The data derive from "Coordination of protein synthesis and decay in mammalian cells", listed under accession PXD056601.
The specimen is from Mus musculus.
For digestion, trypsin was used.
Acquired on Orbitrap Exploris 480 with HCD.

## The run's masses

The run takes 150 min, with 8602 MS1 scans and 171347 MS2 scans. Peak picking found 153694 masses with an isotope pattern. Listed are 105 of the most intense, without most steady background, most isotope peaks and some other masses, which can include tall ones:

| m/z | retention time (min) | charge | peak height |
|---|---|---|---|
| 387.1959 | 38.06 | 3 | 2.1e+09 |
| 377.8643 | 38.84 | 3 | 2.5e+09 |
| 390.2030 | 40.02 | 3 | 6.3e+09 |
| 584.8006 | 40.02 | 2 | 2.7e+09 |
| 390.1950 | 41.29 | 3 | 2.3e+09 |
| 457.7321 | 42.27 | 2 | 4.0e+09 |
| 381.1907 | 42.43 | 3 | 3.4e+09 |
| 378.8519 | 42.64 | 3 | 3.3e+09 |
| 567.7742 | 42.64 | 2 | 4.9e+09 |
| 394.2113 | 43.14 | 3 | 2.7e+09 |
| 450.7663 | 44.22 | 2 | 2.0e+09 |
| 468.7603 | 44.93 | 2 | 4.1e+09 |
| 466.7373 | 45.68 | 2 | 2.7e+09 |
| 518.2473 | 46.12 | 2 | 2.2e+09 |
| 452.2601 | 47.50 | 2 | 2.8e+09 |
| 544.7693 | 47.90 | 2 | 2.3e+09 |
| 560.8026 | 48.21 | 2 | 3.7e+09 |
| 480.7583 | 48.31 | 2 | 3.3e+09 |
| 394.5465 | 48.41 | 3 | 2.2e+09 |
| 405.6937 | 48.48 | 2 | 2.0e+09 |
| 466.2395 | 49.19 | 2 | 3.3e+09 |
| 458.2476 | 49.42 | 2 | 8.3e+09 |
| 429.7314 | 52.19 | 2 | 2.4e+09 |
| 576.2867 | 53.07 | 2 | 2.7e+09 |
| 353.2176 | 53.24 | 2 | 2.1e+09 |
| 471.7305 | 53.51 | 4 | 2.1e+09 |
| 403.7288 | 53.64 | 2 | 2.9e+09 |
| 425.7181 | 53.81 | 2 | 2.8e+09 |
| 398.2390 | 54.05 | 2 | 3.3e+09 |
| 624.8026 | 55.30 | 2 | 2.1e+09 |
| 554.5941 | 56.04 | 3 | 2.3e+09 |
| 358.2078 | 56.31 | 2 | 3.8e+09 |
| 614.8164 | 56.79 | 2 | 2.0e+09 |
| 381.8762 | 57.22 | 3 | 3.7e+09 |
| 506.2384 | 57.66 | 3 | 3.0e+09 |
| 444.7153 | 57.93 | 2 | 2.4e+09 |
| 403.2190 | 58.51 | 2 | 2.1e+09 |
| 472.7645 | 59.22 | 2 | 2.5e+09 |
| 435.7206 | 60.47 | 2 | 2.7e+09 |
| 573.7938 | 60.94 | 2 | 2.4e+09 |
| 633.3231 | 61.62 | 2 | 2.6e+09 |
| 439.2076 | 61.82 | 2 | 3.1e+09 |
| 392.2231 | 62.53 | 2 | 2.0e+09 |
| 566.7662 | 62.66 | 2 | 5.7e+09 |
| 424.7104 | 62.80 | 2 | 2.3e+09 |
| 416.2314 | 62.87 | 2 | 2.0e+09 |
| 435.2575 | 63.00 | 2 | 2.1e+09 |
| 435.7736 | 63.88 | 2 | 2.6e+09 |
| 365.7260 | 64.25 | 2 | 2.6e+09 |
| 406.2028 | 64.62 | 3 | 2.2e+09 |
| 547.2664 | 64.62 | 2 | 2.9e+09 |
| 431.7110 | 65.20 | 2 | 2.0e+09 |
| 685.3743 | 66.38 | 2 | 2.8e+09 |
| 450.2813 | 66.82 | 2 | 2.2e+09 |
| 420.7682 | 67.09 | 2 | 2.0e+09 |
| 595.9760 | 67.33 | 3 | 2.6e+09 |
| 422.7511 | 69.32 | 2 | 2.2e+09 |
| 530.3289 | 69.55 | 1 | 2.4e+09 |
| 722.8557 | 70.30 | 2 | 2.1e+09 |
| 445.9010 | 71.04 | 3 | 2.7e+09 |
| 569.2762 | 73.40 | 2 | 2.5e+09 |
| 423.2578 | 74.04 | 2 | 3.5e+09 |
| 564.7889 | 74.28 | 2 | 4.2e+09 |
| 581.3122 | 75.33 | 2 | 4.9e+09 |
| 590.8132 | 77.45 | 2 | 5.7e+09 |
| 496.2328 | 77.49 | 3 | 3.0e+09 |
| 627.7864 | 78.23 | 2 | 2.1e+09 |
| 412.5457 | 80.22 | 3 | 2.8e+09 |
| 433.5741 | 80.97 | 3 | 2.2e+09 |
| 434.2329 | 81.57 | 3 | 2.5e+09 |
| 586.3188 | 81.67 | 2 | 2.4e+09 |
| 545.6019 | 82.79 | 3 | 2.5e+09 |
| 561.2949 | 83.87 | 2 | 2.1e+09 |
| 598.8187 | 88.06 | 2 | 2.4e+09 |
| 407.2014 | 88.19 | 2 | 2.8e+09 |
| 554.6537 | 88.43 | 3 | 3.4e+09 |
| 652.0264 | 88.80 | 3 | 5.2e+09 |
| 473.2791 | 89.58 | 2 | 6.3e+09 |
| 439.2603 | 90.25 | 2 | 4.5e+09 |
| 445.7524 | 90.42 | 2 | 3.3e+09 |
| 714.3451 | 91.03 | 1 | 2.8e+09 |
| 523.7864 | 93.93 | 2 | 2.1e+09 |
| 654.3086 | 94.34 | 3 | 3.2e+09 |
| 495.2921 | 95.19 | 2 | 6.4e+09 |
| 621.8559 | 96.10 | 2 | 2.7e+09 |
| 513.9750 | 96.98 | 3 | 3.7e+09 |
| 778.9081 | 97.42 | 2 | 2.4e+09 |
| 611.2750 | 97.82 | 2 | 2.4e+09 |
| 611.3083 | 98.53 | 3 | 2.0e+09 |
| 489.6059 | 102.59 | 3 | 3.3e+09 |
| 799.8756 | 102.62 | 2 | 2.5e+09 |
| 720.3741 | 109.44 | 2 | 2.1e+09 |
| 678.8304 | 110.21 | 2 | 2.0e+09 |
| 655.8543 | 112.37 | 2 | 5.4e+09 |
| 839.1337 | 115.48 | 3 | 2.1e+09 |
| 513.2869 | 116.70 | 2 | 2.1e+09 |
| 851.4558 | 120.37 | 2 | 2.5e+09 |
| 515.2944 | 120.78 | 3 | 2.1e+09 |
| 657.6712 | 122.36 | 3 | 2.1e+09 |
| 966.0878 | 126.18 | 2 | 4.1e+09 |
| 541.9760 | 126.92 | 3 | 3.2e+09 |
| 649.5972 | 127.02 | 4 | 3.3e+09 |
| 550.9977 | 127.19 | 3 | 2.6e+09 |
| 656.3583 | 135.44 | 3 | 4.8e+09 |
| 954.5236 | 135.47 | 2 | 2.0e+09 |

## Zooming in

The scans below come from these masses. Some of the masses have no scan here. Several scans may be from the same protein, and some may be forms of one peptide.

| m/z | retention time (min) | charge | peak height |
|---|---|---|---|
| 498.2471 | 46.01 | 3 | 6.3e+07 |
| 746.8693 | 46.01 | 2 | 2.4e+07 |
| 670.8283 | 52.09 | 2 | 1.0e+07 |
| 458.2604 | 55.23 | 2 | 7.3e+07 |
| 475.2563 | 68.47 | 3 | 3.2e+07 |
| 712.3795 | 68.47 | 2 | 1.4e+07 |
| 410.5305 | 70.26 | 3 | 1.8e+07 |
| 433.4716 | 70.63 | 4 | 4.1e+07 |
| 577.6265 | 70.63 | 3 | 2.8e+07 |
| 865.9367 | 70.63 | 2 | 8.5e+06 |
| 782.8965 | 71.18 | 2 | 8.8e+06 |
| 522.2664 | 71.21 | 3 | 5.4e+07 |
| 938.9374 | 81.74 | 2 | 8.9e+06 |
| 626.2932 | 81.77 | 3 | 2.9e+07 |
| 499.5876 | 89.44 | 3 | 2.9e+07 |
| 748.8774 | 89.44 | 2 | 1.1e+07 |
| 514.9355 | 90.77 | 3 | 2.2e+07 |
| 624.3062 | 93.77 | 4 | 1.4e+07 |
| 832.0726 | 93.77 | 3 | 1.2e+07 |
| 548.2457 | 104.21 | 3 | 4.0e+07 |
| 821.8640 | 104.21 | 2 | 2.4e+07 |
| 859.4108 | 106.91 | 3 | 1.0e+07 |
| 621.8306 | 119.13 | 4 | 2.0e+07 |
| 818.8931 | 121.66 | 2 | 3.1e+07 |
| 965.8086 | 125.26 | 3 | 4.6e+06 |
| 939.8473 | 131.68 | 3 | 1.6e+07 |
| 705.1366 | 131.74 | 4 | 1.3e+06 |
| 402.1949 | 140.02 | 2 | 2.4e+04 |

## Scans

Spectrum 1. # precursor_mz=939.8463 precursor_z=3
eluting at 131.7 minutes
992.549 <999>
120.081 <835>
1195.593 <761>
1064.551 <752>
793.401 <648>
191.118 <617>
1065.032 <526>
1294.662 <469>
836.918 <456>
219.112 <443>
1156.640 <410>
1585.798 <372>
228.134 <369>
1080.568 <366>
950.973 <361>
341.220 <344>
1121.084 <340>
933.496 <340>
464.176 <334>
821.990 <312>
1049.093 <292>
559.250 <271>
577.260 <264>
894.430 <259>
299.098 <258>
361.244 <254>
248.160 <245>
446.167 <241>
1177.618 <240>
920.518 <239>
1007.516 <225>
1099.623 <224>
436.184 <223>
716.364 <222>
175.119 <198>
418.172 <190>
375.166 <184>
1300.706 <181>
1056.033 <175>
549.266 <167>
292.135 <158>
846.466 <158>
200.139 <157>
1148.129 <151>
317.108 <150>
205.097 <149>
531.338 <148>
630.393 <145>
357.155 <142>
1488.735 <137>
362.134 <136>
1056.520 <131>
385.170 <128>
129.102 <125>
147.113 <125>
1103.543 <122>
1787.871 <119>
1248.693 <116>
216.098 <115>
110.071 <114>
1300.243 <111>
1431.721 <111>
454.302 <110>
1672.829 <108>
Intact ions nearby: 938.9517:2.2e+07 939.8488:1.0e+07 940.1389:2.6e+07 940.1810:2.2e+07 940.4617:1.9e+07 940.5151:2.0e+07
Assignment: AFSSLNTLPEDLRPIVPLFC[Carbamidomethyl]SVLTK
Confidence: high, 90%
Protein: Presequence protease, mitochondrial (Pitrm1, Q8K411)
Peaks accounted for:
y1	147.113
y2	248.160
y3	361.244
y14++	821.990
y17++	992.549
y18++	1049.093
y19++	1099.623
y20++	1156.640
b2	219.112
y1-H2O	129.102
y20-NH3++	1148.129
b4-H2O	375.166
a2	191.118
imm. F	120.081
Likely also present: DGSGFLINLIDSPGHVDFSSEVTAALR [z=3] - y1 175.119, b4 317.108, b5 464.176, b6 577.260, y6 630.393, y8 846.466, y9 933.496, y10 1080.568, y11 1195.593, y12 1294.662, y13 1431.721, y14 1488.735, y15 1585.798, y16 1672.829

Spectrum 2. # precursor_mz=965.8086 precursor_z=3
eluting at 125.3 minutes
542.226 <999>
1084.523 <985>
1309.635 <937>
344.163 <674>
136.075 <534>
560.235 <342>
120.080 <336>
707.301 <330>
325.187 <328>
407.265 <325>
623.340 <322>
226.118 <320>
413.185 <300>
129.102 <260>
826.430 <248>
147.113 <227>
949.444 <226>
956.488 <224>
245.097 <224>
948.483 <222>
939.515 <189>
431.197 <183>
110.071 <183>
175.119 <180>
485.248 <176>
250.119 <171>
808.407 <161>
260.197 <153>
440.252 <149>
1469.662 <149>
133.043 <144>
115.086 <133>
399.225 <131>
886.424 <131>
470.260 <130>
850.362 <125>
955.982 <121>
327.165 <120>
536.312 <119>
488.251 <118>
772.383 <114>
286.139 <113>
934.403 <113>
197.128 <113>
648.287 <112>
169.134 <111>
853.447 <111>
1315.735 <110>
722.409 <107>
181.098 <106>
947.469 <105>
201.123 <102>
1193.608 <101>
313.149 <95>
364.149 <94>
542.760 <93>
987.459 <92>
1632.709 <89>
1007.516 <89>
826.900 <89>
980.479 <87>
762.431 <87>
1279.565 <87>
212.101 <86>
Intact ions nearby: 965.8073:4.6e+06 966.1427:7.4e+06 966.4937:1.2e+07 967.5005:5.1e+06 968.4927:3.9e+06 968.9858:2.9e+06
Assignment: LDIGLAAGDIPVQYC[Carbamidomethyl]PQPTNGMVYFR
Confidence: high, 90%
Protein: Presequence protease, mitochondrial (Pitrm1, Q8K411)
Peaks accounted for:
y1	175.119
y3	485.248
y6	772.383
y7	886.424
y8	987.459
y9	1084.523
y9++	542.760
y11	1309.635
y12	1469.662
y13	1632.709
b4	399.225
b9	826.430
b10	939.515
a2	201.123
int. DIG	286.139
int. PTN	313.149
int. PVQ	325.187
int. QPT	327.165
int. PVQY	488.251
imm. F	120.080
imm. C(cam)	133.043
imm. Y	136.075

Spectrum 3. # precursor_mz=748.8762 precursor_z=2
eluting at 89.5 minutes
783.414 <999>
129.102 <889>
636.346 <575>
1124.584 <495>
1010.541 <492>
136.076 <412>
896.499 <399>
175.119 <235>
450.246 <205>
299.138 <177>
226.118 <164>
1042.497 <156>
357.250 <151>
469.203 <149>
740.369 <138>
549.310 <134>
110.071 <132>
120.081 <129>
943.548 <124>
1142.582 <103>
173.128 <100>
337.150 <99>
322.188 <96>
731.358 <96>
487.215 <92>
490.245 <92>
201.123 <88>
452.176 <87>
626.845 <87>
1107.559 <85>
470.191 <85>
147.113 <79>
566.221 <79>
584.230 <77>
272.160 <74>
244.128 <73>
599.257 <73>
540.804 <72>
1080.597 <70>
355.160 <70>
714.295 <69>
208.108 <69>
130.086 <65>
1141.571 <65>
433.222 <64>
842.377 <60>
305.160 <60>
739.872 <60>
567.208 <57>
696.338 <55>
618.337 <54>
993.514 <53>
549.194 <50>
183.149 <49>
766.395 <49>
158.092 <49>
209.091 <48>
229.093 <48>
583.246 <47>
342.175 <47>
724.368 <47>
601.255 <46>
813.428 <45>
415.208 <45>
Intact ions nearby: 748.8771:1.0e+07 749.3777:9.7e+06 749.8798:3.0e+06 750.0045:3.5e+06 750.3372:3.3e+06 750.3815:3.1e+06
Assignment: EDKNNLFSVQFR
Confidence: very high, 99%
Protein: Presequence protease, mitochondrial (Pitrm1, Q8K411)
Peaks accounted for:
y1	175.119
y2	322.188
y3	450.246
y4	549.310
y5	636.346
y6	783.414
y7	896.499
y8	1010.541
y9	1124.584
y10++	626.845
b4	487.215
b5	601.255
y1-NH3	158.092
y2-NH3	305.160
y3-NH3	433.222
y5-H2O	618.337
y6-NH3	766.395
y8-NH3	993.514
y9-NH3	1107.559
b3-H2O	355.160
b4-H2O	469.203
b4-NH3	470.191
b5-H2O	583.246
b5-NH3	584.230
b6-H2O	696.338
parent-H2O++	739.872
parent-NH3++	740.369
int. NN	229.093
int. DK	244.128
int. NNL	342.175
imm. F	120.081

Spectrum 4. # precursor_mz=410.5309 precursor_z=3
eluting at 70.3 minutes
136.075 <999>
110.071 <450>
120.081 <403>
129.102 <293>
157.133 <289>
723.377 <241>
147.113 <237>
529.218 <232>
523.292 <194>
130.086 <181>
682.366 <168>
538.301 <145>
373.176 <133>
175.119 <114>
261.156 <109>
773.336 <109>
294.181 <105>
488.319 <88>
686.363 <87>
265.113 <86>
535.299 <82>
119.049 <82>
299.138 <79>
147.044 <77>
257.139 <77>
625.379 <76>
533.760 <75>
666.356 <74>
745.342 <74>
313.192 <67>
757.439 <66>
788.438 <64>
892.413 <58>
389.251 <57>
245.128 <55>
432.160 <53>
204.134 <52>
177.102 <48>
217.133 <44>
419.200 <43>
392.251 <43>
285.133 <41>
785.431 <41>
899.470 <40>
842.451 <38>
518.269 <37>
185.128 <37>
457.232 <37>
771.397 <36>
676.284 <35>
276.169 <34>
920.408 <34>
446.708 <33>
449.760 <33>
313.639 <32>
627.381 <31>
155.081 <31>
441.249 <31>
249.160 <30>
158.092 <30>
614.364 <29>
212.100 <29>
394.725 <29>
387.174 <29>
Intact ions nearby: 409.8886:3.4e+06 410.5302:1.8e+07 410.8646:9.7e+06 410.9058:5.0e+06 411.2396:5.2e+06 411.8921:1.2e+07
Assignment: YPC[Carbamidomethyl]RDPFFK
Confidence: very high, 99%
Protein: Presequence protease, mitochondrial (Pitrm1, Q8K411)
Peaks accounted for:
y1	147.113
y2	294.181
y3	441.249
y4	538.301
y8++	533.760
y1-H2O	129.102
y1-NH3	130.086
y2-H2O	276.169
int. PC[Carbamidomethyl]RD	529.218
int. PC[Carbamidomethyl]RDPF	773.336
imm. F	120.081
imm. Y	136.075

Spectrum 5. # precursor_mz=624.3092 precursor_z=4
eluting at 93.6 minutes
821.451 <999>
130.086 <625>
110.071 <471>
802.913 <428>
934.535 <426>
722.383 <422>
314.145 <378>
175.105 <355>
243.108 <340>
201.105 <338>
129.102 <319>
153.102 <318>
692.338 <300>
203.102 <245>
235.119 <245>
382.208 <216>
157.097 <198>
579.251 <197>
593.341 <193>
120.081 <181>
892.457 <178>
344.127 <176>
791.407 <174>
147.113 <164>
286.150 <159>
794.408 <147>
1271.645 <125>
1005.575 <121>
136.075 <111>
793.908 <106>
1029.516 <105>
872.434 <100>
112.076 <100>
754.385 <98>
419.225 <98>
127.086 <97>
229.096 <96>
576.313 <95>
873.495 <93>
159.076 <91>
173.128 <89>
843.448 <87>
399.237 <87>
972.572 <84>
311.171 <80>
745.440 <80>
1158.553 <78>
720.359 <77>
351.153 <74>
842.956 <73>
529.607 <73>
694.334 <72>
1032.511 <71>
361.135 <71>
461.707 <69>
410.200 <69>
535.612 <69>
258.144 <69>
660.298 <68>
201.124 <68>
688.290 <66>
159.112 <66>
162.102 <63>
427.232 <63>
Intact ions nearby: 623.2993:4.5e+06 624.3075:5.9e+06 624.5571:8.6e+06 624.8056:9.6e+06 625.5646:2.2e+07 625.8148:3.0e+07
Assignment: TTPMDSTGVPHVLEHTVLC[Carbamidomethyl]GSQK
Confidence: very high, 99%
Protein: Presequence protease, mitochondrial (Pitrm1, Q8K411)
Peaks accounted for:
y1	147.113
y4	419.225
y5	579.251
y6	692.338
y7	791.407
y8	892.457
y9	1029.516
y10	1158.553
y11	1271.645
y13++	754.385
y14++	802.913
y14+++	535.612
y19++	1032.511
b2	203.102
y1-H2O	129.102
y1-NH3	130.086
y2-NH3	258.144
y14-H2O++	793.908
y15-H2O++	843.448
a2	175.105
int. PMD	344.127
int. DSTG	361.135
int. PHVLE	576.313
imm. H	110.071
y14-H2O++ M+1	794.408
Likely also present: AGNAIVEFATVR [z=2] - b3 243.108, b4 314.145, b5 427.232, y5 593.341, y6 722.383, y7 821.451, y8 934.535, y9 1005.575

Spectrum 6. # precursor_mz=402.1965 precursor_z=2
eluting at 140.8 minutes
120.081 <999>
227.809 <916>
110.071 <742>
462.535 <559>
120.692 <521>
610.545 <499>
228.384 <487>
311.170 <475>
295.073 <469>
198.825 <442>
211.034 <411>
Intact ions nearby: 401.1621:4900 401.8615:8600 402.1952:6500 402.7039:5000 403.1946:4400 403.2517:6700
Assignment: NVPC[Carbamidomethyl]GTR
Confidence: low, 60%
Protein: a variant or close relative of Erlin-2 (Erlin2, Q8BFZ9), if the peptide is right
Peaks accounted for:
b3	311.170

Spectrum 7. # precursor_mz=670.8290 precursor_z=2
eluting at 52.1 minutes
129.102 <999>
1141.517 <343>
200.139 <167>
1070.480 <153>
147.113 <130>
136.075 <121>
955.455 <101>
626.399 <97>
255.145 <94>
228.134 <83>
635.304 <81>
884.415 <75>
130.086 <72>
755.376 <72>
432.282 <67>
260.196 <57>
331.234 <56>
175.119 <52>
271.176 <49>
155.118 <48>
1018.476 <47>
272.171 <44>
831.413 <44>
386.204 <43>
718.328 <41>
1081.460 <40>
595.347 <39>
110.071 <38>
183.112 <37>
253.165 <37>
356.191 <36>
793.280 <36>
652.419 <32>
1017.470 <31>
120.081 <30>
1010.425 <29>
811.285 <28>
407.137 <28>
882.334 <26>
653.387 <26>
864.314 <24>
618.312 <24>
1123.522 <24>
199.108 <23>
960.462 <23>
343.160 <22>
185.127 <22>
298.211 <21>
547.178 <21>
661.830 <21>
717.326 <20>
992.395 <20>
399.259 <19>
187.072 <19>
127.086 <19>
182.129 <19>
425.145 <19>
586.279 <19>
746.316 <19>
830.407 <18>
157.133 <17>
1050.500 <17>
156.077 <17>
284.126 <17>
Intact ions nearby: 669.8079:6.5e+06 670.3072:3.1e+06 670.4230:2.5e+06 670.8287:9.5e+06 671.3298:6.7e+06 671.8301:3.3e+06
Assignment: AKADAEC[Carbamidomethyl]YTALK
Confidence: very high, 99%
Protein: Erlin-2 (Erlin2, Q8BFZ9)
Peaks accounted for:
y1	147.113
y2	260.196
y3	331.234
y4	432.282
y5	595.347
y6	755.376
y7	884.415
y8	955.455
y9	1070.480
y10	1141.517
y11++	635.304
b2	200.139
b3	271.176
b4	386.204
b6	586.279
b7	746.316
b9	1010.425
b10	1081.460
y1-H2O	129.102
y1-NH3	130.086
y10-H2O	1123.522
b2-H2O	182.129
b2-NH3	183.112
b3-H2O	253.165
parent-H2O++	661.830
int. AL-CO	157.133
int. AL	185.127
int. AD	187.072
imm. Y	136.075

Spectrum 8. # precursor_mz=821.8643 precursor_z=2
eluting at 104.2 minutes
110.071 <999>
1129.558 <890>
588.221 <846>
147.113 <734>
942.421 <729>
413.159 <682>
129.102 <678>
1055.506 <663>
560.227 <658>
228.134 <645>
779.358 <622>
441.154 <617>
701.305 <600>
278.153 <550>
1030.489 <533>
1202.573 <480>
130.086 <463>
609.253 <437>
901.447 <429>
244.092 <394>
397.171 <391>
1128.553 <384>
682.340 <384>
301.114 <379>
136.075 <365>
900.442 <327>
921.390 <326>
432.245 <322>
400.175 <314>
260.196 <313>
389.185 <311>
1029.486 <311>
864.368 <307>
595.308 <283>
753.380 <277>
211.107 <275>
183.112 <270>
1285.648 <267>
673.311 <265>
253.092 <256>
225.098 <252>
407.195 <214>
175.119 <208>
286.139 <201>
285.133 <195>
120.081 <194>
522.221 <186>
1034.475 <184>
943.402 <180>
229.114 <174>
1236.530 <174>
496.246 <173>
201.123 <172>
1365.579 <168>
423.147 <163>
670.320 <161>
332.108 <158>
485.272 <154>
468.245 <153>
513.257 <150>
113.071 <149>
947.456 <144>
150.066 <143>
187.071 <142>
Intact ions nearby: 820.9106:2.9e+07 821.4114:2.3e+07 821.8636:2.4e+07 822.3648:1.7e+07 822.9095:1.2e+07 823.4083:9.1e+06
Assignment: GMDHFLYGLSDEMK
Confidence: very high, 99%
Protein: Presequence protease, mitochondrial (Pitrm1, Q8K411)
Peaks accounted for:
y1	147.113
y2	278.153
y3	407.195
y4	522.221
y5	609.253
y7	779.358
y8	942.421
y9	1055.506
y10	1202.573
y11++	670.320
b4	441.154
b5	588.221
b6	701.305
b7	864.368
b8	921.390
b9	1034.475
b11	1236.530
b12	1365.579
y1-H2O	129.102
y1-NH3	130.086
y3-H2O	389.185
b4-H2O	423.147
a4	413.159
a5	560.227
a6	673.311
int. LS-H2O	183.112
int. LS	201.123
int. DH-CO	225.098
int. DH	253.092
int. HF	285.133
int. SDE	332.108
imm. H	110.071
imm. F	120.081
imm. Y	136.075

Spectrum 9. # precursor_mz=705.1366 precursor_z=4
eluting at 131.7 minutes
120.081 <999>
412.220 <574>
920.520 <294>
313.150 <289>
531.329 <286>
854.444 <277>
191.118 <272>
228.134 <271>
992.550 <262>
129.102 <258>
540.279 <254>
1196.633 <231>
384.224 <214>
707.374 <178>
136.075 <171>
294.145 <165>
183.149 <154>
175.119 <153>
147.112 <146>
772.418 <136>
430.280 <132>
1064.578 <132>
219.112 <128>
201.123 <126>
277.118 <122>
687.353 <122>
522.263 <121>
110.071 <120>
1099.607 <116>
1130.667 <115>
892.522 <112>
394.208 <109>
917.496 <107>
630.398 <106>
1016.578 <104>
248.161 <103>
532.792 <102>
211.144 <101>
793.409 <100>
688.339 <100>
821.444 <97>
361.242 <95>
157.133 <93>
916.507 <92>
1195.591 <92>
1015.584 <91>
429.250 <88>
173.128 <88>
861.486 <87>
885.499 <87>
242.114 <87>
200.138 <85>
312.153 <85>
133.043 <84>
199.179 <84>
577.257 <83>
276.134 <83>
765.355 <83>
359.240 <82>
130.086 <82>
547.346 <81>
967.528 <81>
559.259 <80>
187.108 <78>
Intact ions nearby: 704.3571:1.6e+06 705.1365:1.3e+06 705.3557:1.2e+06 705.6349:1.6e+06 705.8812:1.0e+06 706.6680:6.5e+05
The same neutral mass as scan 1, in a different charge state and at about the same time. The peaks in common include scan 1's b2, y1, y2, y3, y17++ and y19++.
Assignment: AFSSLNTLPEDLRPIVPLFC[Carbamidomethyl]SVLTK
Confidence: high, 90%
Protein: Presequence protease, mitochondrial (Pitrm1, Q8K411)
Peaks accounted for:
y1	147.112
y2	248.161
y3	361.242
y5	547.346
y6	707.374
y7	854.444
y8	967.528
y9	1064.578
y9++	532.792
y17++	992.550
y19++	1099.607
b2	219.112
y1-H2O	129.102
y1-NH3	130.086
b17-NH3++	917.496
a2	191.118
imm. F	120.081
imm. C(cam)	133.043

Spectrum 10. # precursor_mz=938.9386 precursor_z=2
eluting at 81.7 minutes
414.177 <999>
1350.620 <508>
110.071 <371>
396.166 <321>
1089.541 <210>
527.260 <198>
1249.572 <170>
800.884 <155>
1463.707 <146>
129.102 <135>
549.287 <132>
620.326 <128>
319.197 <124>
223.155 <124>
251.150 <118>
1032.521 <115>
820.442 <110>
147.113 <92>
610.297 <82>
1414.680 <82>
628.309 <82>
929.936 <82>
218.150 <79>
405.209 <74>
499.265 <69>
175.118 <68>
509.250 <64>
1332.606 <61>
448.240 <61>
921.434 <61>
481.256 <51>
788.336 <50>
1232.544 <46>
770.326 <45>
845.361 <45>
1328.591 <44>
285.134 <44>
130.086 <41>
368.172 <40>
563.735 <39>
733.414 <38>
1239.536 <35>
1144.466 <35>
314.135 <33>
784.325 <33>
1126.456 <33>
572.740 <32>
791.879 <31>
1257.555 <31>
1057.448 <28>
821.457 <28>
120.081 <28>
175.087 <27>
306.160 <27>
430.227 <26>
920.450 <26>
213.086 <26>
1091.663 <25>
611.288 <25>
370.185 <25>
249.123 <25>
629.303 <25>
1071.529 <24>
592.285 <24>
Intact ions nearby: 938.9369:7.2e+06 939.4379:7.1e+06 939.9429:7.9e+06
Assignment: EFHITC[Carbamidomethyl]GPDSLATETAK
Confidence: very high, 99%
Protein: Presequence protease, mitochondrial (Pitrm1, Q8K411)
Peaks accounted for:
y1	147.113
y2	218.150
y3	319.197
y4	448.240
y5	549.287
y6	620.326
y7	733.414
y8	820.442
y10	1032.521
y11	1089.541
y12	1249.572
y13	1350.620
y14	1463.707
y15++	800.884
b3	414.177
b4	527.260
b5	628.309
b6	788.336
b7	845.361
b9	1057.448
b10	1144.466
b10++	572.740
b11	1257.555
b12	1328.591
y1-H2O	129.102
y1-NH3	130.086
y4-H2O	430.227
y11-H2O	1071.529
y12-NH3	1232.544
y13-H2O	1332.606
y15-H2O++	791.879
b3-H2O	396.166
b4-H2O	509.250
b5-H2O	610.297
b6-H2O	770.326
b10-H2O	1126.456
b10-H2O++	563.735
b11-H2O	1239.536
a2	249.123
a4	499.265
parent-H2O++	929.936
int. PD	213.086
int. HI-CO	223.155
int. HI	251.150
int. FH	285.134
imm. H	110.071
imm. F	120.081

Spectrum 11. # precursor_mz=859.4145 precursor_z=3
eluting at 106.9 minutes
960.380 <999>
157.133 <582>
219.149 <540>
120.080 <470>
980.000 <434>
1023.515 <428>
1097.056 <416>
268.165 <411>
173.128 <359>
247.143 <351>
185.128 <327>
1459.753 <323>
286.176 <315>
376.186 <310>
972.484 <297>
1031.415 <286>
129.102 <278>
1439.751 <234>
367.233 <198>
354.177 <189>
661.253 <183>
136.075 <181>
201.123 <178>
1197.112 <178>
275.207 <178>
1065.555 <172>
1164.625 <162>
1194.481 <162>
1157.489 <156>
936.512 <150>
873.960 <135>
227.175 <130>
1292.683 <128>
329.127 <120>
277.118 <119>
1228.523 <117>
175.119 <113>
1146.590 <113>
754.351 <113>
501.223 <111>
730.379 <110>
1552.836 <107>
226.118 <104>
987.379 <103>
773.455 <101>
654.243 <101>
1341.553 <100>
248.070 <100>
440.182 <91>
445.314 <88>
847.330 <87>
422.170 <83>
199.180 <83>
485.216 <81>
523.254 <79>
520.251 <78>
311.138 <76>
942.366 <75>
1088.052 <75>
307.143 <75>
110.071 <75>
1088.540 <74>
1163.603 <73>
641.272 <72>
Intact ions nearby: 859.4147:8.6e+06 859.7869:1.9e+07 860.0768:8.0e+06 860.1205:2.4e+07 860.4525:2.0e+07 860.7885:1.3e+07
Assignment: C[Carbamidomethyl]SVNATPQQMPQAEKEVENFLR
Confidence: low, 60%
Protein: Presequence protease, mitochondrial (Pitrm1, Q8K411), if the peptide is right
Peaks accounted for:
y1	175.119
y9	1163.603
y12	1459.753
y12++	730.379
y16++	972.484
b2	248.070
b3-H2O	329.127
imm. F	120.080
Likely also present: AITVFSPDGHLFQVEYAQEAVKK [z=3] - b2 185.128, y2 275.207, b3 286.176, y4 445.314, y7 773.455, y8 936.512, y9 1065.555, y10 1164.625, y11 1292.683, y12 1439.751, y13 1552.836

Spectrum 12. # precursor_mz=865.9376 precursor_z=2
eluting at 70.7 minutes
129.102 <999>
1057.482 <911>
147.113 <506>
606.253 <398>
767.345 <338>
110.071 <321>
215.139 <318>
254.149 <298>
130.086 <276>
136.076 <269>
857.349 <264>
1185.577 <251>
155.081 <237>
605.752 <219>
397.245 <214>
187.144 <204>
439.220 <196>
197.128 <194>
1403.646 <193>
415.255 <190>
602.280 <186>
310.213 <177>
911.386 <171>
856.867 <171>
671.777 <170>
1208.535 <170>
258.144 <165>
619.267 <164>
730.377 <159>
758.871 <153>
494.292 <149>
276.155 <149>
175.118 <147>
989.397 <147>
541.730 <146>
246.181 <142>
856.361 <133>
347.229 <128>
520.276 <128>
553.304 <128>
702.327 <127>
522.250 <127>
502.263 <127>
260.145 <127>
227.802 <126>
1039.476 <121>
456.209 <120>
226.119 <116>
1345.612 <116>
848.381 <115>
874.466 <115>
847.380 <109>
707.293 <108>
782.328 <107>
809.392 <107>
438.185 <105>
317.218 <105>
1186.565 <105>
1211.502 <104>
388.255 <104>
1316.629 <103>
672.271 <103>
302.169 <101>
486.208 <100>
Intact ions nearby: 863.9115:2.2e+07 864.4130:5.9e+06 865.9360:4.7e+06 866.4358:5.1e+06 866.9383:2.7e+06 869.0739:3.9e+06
Assignment: LTLSMKPDDKYYEK
Confidence: very high, 99%
Protein: Presequence protease, mitochondrial (Pitrm1, Q8K411)
Peaks accounted for:
y1	147.113
y2	276.155
y3	439.220
y4	602.280
y5	730.377
y8	1057.482
y9	1185.577
y10	1316.629
y11	1403.646
y11++	702.327
y12++	758.871
y13++	809.392
b2	215.139
b4	415.255
y1-H2O	129.102
y1-NH3	130.086
y2-H2O	258.144
y8-H2O	1039.476
b2-H2O	197.128
b3-H2O	310.213
b4-H2O	397.245
a2	187.144
int. MK	260.145
int. TLS	302.169
int. KPDD	456.209
imm. Y	136.076

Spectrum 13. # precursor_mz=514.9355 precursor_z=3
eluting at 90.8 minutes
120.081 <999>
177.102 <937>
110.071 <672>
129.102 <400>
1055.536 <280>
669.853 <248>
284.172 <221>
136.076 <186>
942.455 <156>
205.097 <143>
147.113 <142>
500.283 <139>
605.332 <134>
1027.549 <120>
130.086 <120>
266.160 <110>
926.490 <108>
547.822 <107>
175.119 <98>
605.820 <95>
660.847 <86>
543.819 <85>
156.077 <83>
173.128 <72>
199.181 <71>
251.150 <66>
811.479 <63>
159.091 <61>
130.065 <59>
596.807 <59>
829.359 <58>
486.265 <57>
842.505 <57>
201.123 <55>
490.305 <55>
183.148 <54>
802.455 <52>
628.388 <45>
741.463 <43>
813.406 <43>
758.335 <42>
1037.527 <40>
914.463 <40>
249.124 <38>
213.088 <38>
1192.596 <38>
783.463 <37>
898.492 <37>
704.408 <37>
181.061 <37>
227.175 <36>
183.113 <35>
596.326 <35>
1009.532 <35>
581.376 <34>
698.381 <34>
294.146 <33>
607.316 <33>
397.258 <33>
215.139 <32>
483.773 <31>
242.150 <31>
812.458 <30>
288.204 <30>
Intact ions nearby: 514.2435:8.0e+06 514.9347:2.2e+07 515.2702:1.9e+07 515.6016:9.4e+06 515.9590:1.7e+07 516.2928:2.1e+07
Assignment: GFEDDRIEALLHK
Confidence: very high, 99%
Protein: Presequence protease, mitochondrial (Pitrm1, Q8K411)
Peaks accounted for:
y1	147.113
y2	284.172
y3	397.258
y5	581.376
y8++	490.305
y9++	547.822
y10++	605.332
y11++	669.853
b2	205.097
y1-H2O	129.102
y1-NH3	130.086
y2-H2O	266.160
y10-H2O++	596.326
y11-H2O++	660.847
a2	177.102
int. LL-CO	199.181
int. LL	227.175
int. LH	251.150
imm. H	110.071
imm. F	120.081

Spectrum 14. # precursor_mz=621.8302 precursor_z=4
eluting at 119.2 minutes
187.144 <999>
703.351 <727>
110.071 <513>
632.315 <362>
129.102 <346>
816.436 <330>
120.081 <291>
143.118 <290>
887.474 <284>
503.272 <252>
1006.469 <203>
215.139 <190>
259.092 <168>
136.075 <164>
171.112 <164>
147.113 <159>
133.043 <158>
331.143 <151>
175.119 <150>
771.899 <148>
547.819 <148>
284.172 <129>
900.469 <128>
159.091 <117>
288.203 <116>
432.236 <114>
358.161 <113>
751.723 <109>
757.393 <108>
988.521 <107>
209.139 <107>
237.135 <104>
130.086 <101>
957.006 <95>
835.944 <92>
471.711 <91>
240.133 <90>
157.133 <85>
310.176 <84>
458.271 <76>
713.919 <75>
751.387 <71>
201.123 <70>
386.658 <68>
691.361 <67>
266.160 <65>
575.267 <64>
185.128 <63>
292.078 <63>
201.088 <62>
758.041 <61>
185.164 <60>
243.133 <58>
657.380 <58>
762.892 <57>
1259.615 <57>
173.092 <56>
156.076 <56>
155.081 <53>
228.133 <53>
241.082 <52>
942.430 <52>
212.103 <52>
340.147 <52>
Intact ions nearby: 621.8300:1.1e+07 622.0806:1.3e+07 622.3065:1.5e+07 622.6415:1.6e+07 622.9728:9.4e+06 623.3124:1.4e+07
Relative to scan 13, this peptide measures about 941.51 Da heavier. Recurring here: scan 13's y1, y2 and y9++.
Assignment: TIEEVIEKGFEDDRIEALLHK
Confidence: high, 90%
Protein: Presequence protease, mitochondrial (Pitrm1, Q8K411)
Peaks accounted for:
y1	147.113
y2	284.172
y9++	547.819
y13++	771.899
y14++	835.944
y15++	900.469
y16++	957.006
y19+++	757.393
b2	215.139
y1-H2O	129.102
y1-NH3	130.086
y2-H2O	266.160
y13-H2O++	762.892
a2	187.144
int. EEV	358.161
imm. H	110.071
imm. F	120.081
Likely also present: AVC[Carbamidomethyl]MLSNTTAIAEAWAR [z=3] - b2 171.112, y1 175.119, b3 331.143, y3 432.236, y4 503.272, b5 575.267, y5 632.315, y6 703.351, y7 816.436, y8 887.474, y9 988.521

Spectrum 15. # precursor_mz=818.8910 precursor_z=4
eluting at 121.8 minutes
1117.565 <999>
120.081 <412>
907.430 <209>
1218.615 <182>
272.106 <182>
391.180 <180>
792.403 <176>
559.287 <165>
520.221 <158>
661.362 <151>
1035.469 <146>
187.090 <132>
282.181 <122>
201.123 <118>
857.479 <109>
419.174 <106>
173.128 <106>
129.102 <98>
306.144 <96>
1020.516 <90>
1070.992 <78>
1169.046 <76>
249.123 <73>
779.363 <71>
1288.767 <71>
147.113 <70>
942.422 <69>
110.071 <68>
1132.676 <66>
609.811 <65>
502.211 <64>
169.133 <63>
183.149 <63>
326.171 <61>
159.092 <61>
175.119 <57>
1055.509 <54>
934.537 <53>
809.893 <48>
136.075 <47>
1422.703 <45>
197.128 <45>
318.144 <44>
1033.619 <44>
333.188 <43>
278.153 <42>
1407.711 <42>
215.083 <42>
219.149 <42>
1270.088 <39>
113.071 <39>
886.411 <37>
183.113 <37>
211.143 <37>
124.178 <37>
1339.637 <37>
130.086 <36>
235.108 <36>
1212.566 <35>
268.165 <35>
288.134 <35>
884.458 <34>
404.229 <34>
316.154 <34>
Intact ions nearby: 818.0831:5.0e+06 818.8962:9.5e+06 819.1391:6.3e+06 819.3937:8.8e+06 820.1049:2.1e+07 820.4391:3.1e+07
Against scan 8, the neutral mass is about 1629.82 Da heavier. The peaks in common include that scan's y1, y2, y7, y8 and y9.
Assignment: LSVFSTVDSPVAPSDKGMDHFLYGLSDEMK
Confidence: high, 90%
Protein: Presequence protease, mitochondrial (Pitrm1, Q8K411)
Peaks accounted for:
y1	147.113
y2	278.153
y7	779.363
y8	942.422
y9	1055.509
y11	1339.637
y18++	1035.469
y19++	1070.992
y21++	1169.046
y22++	1212.566
y23++	1270.088
b2	201.123
y1-H2O	129.102
y1-NH3	130.086
b2-H2O	183.113
b3-H2O	282.181
a2	173.128
int. PVA	268.165
imm. H	110.071
imm. F	120.081
imm. Y	136.075

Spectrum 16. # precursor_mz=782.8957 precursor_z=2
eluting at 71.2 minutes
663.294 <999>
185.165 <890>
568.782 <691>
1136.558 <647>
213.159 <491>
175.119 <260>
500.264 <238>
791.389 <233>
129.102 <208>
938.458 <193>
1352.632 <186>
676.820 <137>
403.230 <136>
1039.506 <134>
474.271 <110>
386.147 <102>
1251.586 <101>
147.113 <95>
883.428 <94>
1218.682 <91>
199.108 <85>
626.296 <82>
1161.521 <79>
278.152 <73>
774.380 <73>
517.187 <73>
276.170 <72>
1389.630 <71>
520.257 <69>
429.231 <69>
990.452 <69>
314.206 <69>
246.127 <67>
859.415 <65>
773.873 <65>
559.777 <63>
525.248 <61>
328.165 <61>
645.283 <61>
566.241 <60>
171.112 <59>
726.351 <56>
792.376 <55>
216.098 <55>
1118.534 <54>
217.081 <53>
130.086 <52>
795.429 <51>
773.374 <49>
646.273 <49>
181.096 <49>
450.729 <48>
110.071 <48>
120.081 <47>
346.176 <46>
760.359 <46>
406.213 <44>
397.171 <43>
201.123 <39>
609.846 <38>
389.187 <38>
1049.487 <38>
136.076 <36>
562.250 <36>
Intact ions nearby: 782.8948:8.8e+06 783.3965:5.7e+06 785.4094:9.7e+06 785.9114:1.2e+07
Assignment: LVTDPTFKPC[Carbamidomethyl]QMK
Confidence: very high, 99%
Protein: Presequence protease, mitochondrial (Pitrm1, Q8K411)
Peaks accounted for:
y1	147.113
y2	278.152
y3	406.213
y4	566.241
y5	663.294
y6	791.389
y7	938.458
y8	1039.506
y8++	520.257
y9	1136.558
y9++	568.782
y10	1251.586
y10++	626.296
y11	1352.632
y11++	676.820
y12++	726.351
b2	213.159
b3	314.206
b4	429.231
y1-H2O	129.102
y1-NH3	130.086
y3-NH3	389.187
y5-NH3	646.273
y9-H2O++	559.777
a2	185.165
parent-NH3++	774.380
int. PT-CO	171.112
int. PT-H2O	181.096
int. PT	199.108
int. VT	201.123
int. TD	217.081
int. FK	276.170
int. PTF-H2O	328.165
int. PTF	346.176
int. PC[Carbamidomethyl]Q	386.147
int. PTFK	474.271
int. PC[Carbamidomethyl]QM	517.187
imm. F	120.081

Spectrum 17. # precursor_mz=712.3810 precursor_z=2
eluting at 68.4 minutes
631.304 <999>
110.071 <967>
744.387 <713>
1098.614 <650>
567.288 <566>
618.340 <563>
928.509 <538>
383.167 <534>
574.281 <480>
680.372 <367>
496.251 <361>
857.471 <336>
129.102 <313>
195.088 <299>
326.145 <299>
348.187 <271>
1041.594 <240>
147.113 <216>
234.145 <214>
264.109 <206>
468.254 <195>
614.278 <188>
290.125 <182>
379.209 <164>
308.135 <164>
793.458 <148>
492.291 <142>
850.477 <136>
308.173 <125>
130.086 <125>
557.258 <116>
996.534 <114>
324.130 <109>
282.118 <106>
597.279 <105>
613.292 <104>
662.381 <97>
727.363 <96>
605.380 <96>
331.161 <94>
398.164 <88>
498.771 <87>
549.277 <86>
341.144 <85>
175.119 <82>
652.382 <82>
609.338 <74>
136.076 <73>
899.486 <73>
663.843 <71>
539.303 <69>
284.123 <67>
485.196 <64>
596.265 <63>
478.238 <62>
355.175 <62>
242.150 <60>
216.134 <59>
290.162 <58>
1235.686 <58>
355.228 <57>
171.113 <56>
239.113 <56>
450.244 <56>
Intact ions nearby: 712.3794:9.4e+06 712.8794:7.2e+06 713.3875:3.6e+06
Assignment: STHGLAILGPENSK
Confidence: very high, 99%
Protein: Presequence protease, mitochondrial (Pitrm1, Q8K411)
Peaks accounted for:
y1	147.113
y2	234.145
y3	348.187
y5	574.281
y6	631.304
y7	744.387
y8	857.471
y9	928.509
y10	1041.594
y11	1098.614
y12++	618.340
b3	326.145
b4	383.167
b5	496.251
b6	567.288
b7	680.372
b8	793.458
b9	850.477
y1-H2O	129.102
y1-NH3	130.086
y2-H2O	216.134
y3-NH3	331.161
y5-NH3	557.258
y6-H2O	613.292
y6-NH3	614.278
y7-NH3	727.363
y12-H2O++	609.338
b3-H2O	308.135
b5-H2O	478.238
b6-H2O	549.277
a5	468.254
int. GL	171.113
int. HG	195.088
int. TH	239.113
int. GLA	242.150
int. GPE	284.123
int. HGL	308.173
int. PEN	341.144
int. HGLA	379.209
int. GPEN	398.164
imm. H	110.071

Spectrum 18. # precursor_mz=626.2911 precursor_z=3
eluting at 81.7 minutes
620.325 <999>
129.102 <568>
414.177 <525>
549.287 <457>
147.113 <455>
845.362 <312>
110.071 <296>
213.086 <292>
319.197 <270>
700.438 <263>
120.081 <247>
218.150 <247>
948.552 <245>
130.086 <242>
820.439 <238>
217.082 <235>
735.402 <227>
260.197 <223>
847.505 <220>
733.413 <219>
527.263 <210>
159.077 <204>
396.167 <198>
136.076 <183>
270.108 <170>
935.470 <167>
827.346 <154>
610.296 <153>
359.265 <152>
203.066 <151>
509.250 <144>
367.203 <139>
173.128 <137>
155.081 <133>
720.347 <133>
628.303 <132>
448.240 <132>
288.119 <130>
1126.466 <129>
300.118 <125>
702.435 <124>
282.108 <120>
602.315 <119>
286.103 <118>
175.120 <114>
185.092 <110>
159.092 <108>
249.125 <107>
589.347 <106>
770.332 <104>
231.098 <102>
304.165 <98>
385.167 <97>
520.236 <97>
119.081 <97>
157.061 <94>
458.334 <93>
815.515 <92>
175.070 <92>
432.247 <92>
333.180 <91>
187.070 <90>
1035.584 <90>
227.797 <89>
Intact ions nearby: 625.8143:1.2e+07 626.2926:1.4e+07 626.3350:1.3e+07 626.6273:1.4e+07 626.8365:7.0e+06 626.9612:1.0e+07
The same neutral mass as scan 10, at another charge and at about the same time. Recurring here: scan 10's y1, y2, y3, y4, y5, y6, y7 and y8.
Assignment: EFHITC[Carbamidomethyl]GPDSLATETAK
Confidence: high, 90%
Protein: Presequence protease, mitochondrial (Pitrm1, Q8K411)
Peaks accounted for:
y1	147.113
y2	218.150
y3	319.197
y4	448.240
y5	549.287
y6	620.325
y7	733.413
y8	820.439
y9	935.470
b3	414.177
b4	527.263
b5	628.303
b7	845.362
y1-H2O	129.102
y1-NH3	130.086
y6-H2O	602.315
b3-H2O	396.167
b4-H2O	509.250
b5-H2O	610.296
b6-H2O	770.332
b7-H2O	827.346
b10-H2O	1126.466
a2	249.125
int. GP	155.081
int. DS-CO	175.070
int. PD-CO	185.092
int. DS	203.066
int. PD	213.086
int. TE	231.098
int. GPD	270.108
int. PDS-H2O	282.108
int. PDS	300.118
imm. H	110.071
imm. F	120.081

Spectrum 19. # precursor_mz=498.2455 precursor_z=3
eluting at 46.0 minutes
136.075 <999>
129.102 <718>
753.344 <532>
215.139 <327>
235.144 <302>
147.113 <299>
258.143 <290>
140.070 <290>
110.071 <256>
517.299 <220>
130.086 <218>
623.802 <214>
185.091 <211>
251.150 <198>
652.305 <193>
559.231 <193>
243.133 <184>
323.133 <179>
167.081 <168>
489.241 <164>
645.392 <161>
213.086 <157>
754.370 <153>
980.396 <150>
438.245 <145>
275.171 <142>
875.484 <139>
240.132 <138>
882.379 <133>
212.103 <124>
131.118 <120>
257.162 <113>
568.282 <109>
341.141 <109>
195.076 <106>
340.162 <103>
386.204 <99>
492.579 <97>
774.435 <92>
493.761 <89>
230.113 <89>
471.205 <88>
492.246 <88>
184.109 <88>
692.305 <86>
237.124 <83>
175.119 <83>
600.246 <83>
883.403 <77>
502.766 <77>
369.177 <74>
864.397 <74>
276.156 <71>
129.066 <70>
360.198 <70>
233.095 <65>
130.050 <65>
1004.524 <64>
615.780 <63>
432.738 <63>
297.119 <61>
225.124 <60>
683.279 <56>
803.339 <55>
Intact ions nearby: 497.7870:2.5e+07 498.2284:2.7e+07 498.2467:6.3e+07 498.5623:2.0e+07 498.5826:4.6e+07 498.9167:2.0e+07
Assignment: QTQMETEKLEQK
Confidence: high, 90%
Protein: Presequence protease, mitochondrial (Pitrm1, Q8K411)
Peaks accounted for:
y1	147.113
y2	275.171
y4	517.299
y5	645.392
y6	774.435
y7	875.484
y7++	438.245
y8	1004.524
y8++	502.766
y9++	568.282
b2	230.113
y1-H2O	129.102
y1-NH3	130.086
y2-H2O	257.162
y2-NH3	258.143
y3-H2O	386.204
y8-H2O++	493.761
y10-NH3++	623.802
b2-H2O	212.103
b2-NH3	213.086
b3-H2O	340.162
b3-NH3	341.141
b4-H2O	471.205
b5-H2O	600.246
parent-H2O+++	492.246
parent-H2O+++ M+1	492.579

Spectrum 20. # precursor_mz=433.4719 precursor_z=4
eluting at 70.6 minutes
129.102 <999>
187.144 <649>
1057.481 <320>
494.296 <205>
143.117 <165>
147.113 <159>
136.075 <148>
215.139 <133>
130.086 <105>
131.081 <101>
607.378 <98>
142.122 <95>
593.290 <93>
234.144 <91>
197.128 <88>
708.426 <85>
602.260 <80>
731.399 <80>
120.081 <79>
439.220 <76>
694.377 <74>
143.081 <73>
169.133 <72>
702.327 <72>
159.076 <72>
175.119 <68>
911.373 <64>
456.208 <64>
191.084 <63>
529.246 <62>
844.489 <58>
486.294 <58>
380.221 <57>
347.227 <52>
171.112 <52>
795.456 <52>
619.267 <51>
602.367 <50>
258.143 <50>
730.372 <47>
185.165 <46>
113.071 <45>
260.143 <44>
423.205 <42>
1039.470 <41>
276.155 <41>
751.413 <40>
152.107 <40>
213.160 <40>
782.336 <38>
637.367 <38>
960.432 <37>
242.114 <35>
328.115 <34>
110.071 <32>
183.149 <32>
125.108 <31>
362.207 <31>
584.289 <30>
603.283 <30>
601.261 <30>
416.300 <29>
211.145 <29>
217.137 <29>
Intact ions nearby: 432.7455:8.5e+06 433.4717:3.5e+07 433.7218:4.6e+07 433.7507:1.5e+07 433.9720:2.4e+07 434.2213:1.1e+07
The same neutral mass as scan 12, in a different charge state and at about the same time. The peaks in common include scan 12's b2, y1, y2, y3, y5, y8 and y11++.
Assignment: LTLSMKPDDKYYEK
Confidence: very high, 99%
Protein: Presequence protease, mitochondrial (Pitrm1, Q8K411)
Peaks accounted for:
y1	147.113
y2	276.155
y3	439.220
y5	730.372
y6++	423.205
y7	960.432
y8	1057.481
y8++	529.246
y9++	593.290
y11++	702.327
b2	215.139
y1-H2O	129.102
y1-NH3	130.086
y2-H2O	258.143
y8-H2O	1039.470
y9-H2O++	584.289
b2-H2O	197.128
a2	187.144
int. PDD	328.115
int. KPDD	456.208
int. PDDKY	619.267
int. PDDKYY	782.336
imm. Y	136.075
Likely also present: ASTIFLSK [z=2] - b2 159.076, y2 234.144, y3 347.227, y4 494.296, y5 607.378, y6 708.426, y7 795.456

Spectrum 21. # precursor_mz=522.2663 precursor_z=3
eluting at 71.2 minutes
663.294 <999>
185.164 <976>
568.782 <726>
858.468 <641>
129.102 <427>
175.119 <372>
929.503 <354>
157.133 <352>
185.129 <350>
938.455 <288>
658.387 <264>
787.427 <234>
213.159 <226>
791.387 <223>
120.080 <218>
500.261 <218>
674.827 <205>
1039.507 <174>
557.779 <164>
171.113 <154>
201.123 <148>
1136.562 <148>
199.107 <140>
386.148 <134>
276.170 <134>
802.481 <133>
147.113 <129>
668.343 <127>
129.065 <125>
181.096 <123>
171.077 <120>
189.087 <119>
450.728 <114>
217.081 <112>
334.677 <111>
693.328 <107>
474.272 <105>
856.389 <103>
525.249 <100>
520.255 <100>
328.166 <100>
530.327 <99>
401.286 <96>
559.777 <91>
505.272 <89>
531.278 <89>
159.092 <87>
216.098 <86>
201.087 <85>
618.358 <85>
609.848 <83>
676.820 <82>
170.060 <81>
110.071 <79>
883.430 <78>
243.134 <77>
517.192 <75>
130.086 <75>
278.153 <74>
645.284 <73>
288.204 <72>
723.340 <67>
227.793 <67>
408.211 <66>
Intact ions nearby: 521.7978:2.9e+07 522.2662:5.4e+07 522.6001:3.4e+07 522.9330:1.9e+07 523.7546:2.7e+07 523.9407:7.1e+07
Same neutral mass as scan 16, at another charge and at about the same time. Shared peaks include that scan's y5, y6, y7, y8, y8++, y9, y9++ and y11++.
Assignment: LVTDPTFKPC[Carbamidomethyl]QMK
Confidence: very high, 99%
Protein: Presequence protease, mitochondrial (Pitrm1, Q8K411)
Peaks accounted for:
y1	147.113
y2	278.153
y5	663.294
y6	791.387
y7	938.455
y8	1039.507
y8++	520.255
y9	1136.562
y9++	568.782
y11++	676.820
b2	213.159
y1-H2O	129.102
y1-NH3	130.086
y9-H2O++	559.777
a2	185.164
int. PC[Carbamidomethyl]Q	386.148
int. PTFK	474.272
int. PC[Carbamidomethyl]QM	517.192
imm. F	120.080
Likely also present: LAAEQELIR [z=2] - y1 175.119, b2 185.129, y2 288.204, y3 401.286, y4 530.327, y5 658.387, y6 787.427, y7 858.468, y8 929.503

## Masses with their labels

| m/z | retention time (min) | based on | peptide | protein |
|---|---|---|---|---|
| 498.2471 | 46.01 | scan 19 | QTQMETEKLEQK | Pitrm1 |
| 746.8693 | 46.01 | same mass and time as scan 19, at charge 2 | QTQMETEKLEQK | Pitrm1 |
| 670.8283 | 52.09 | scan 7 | AKADAEC[Carbamidomethyl]YTALK | Erlin2 |
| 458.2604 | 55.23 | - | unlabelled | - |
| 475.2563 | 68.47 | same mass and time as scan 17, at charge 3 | STHGLAILGPENSK | Pitrm1 |
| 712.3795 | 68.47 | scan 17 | STHGLAILGPENSK | Pitrm1 |
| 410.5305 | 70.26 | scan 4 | YPC[Carbamidomethyl]RDPFFK | Pitrm1 |
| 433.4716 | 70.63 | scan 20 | LTLSMKPDDKYYEK | Pitrm1 |
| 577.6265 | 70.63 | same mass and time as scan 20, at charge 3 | LTLSMKPDDKYYEK | Pitrm1 |
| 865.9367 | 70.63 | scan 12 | LTLSMKPDDKYYEK | Pitrm1 |
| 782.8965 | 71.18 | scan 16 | LVTDPTFKPC[Carbamidomethyl]QMK | Pitrm1 |
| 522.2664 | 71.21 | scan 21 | LVTDPTFKPC[Carbamidomethyl]QMK | Pitrm1 |
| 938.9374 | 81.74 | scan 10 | EFHITC[Carbamidomethyl]GPDSLATETAK | Pitrm1 |
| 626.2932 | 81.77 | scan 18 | EFHITC[Carbamidomethyl]GPDSLATETAK | Pitrm1 |
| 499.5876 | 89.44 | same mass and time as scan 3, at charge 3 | EDKNNLFSVQFR | Pitrm1 |
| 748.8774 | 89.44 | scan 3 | EDKNNLFSVQFR | Pitrm1 |
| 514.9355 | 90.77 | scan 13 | GFEDDRIEALLHK | Pitrm1 |
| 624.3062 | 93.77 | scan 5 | TTPMDSTGVPHVLEHTVLC[Carbamidomethyl]GSQK | Pitrm1 |
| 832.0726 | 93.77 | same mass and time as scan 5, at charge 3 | TTPMDSTGVPHVLEHTVLC[Carbamidomethyl]GSQK | Pitrm1 |
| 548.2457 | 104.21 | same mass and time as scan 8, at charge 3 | GMDHFLYGLSDEMK | Pitrm1 |
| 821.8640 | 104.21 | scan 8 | GMDHFLYGLSDEMK | Pitrm1 |
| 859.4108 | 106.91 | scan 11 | C[Carbamidomethyl]SVNATPQQMPQAEKEVENFLR (uncertain) | Pitrm1, if the peptide is right |
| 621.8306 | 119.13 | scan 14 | TIEEVIEKGFEDDRIEALLHK | Pitrm1 |
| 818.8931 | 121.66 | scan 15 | LSVFSTVDSPVAPSDKGMDHFLYGLSDEMK | Pitrm1 |
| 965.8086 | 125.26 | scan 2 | LDIGLAAGDIPVQYC[Carbamidomethyl]PQPTNGMVYFR | Pitrm1 |
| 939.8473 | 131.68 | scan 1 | AFSSLNTLPEDLRPIVPLFC[Carbamidomethyl]SVLTK | Pitrm1 |
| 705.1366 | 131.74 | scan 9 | AFSSLNTLPEDLRPIVPLFC[Carbamidomethyl]SVLTK | Pitrm1 |
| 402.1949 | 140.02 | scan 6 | NVPC[Carbamidomethyl]GTR (uncertain) | a variant or close relative of Erlin2, if the peptide is right |

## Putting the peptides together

- Scans 1, 2, 3, 4, 5, 8, 9, 10, 12, 13, 14, 15, 16, 17, 18, 19, 20 and 21: 14 peptides of Presequence protease, mitochondrial (Pitrm1, Q8K411). These scans cover residues 82-125, 308-324, 411-431, 500-525, 574-624, 841-853, 956-985 and 1013-1026 of its 1036 residues. Scan 11 may belong here too.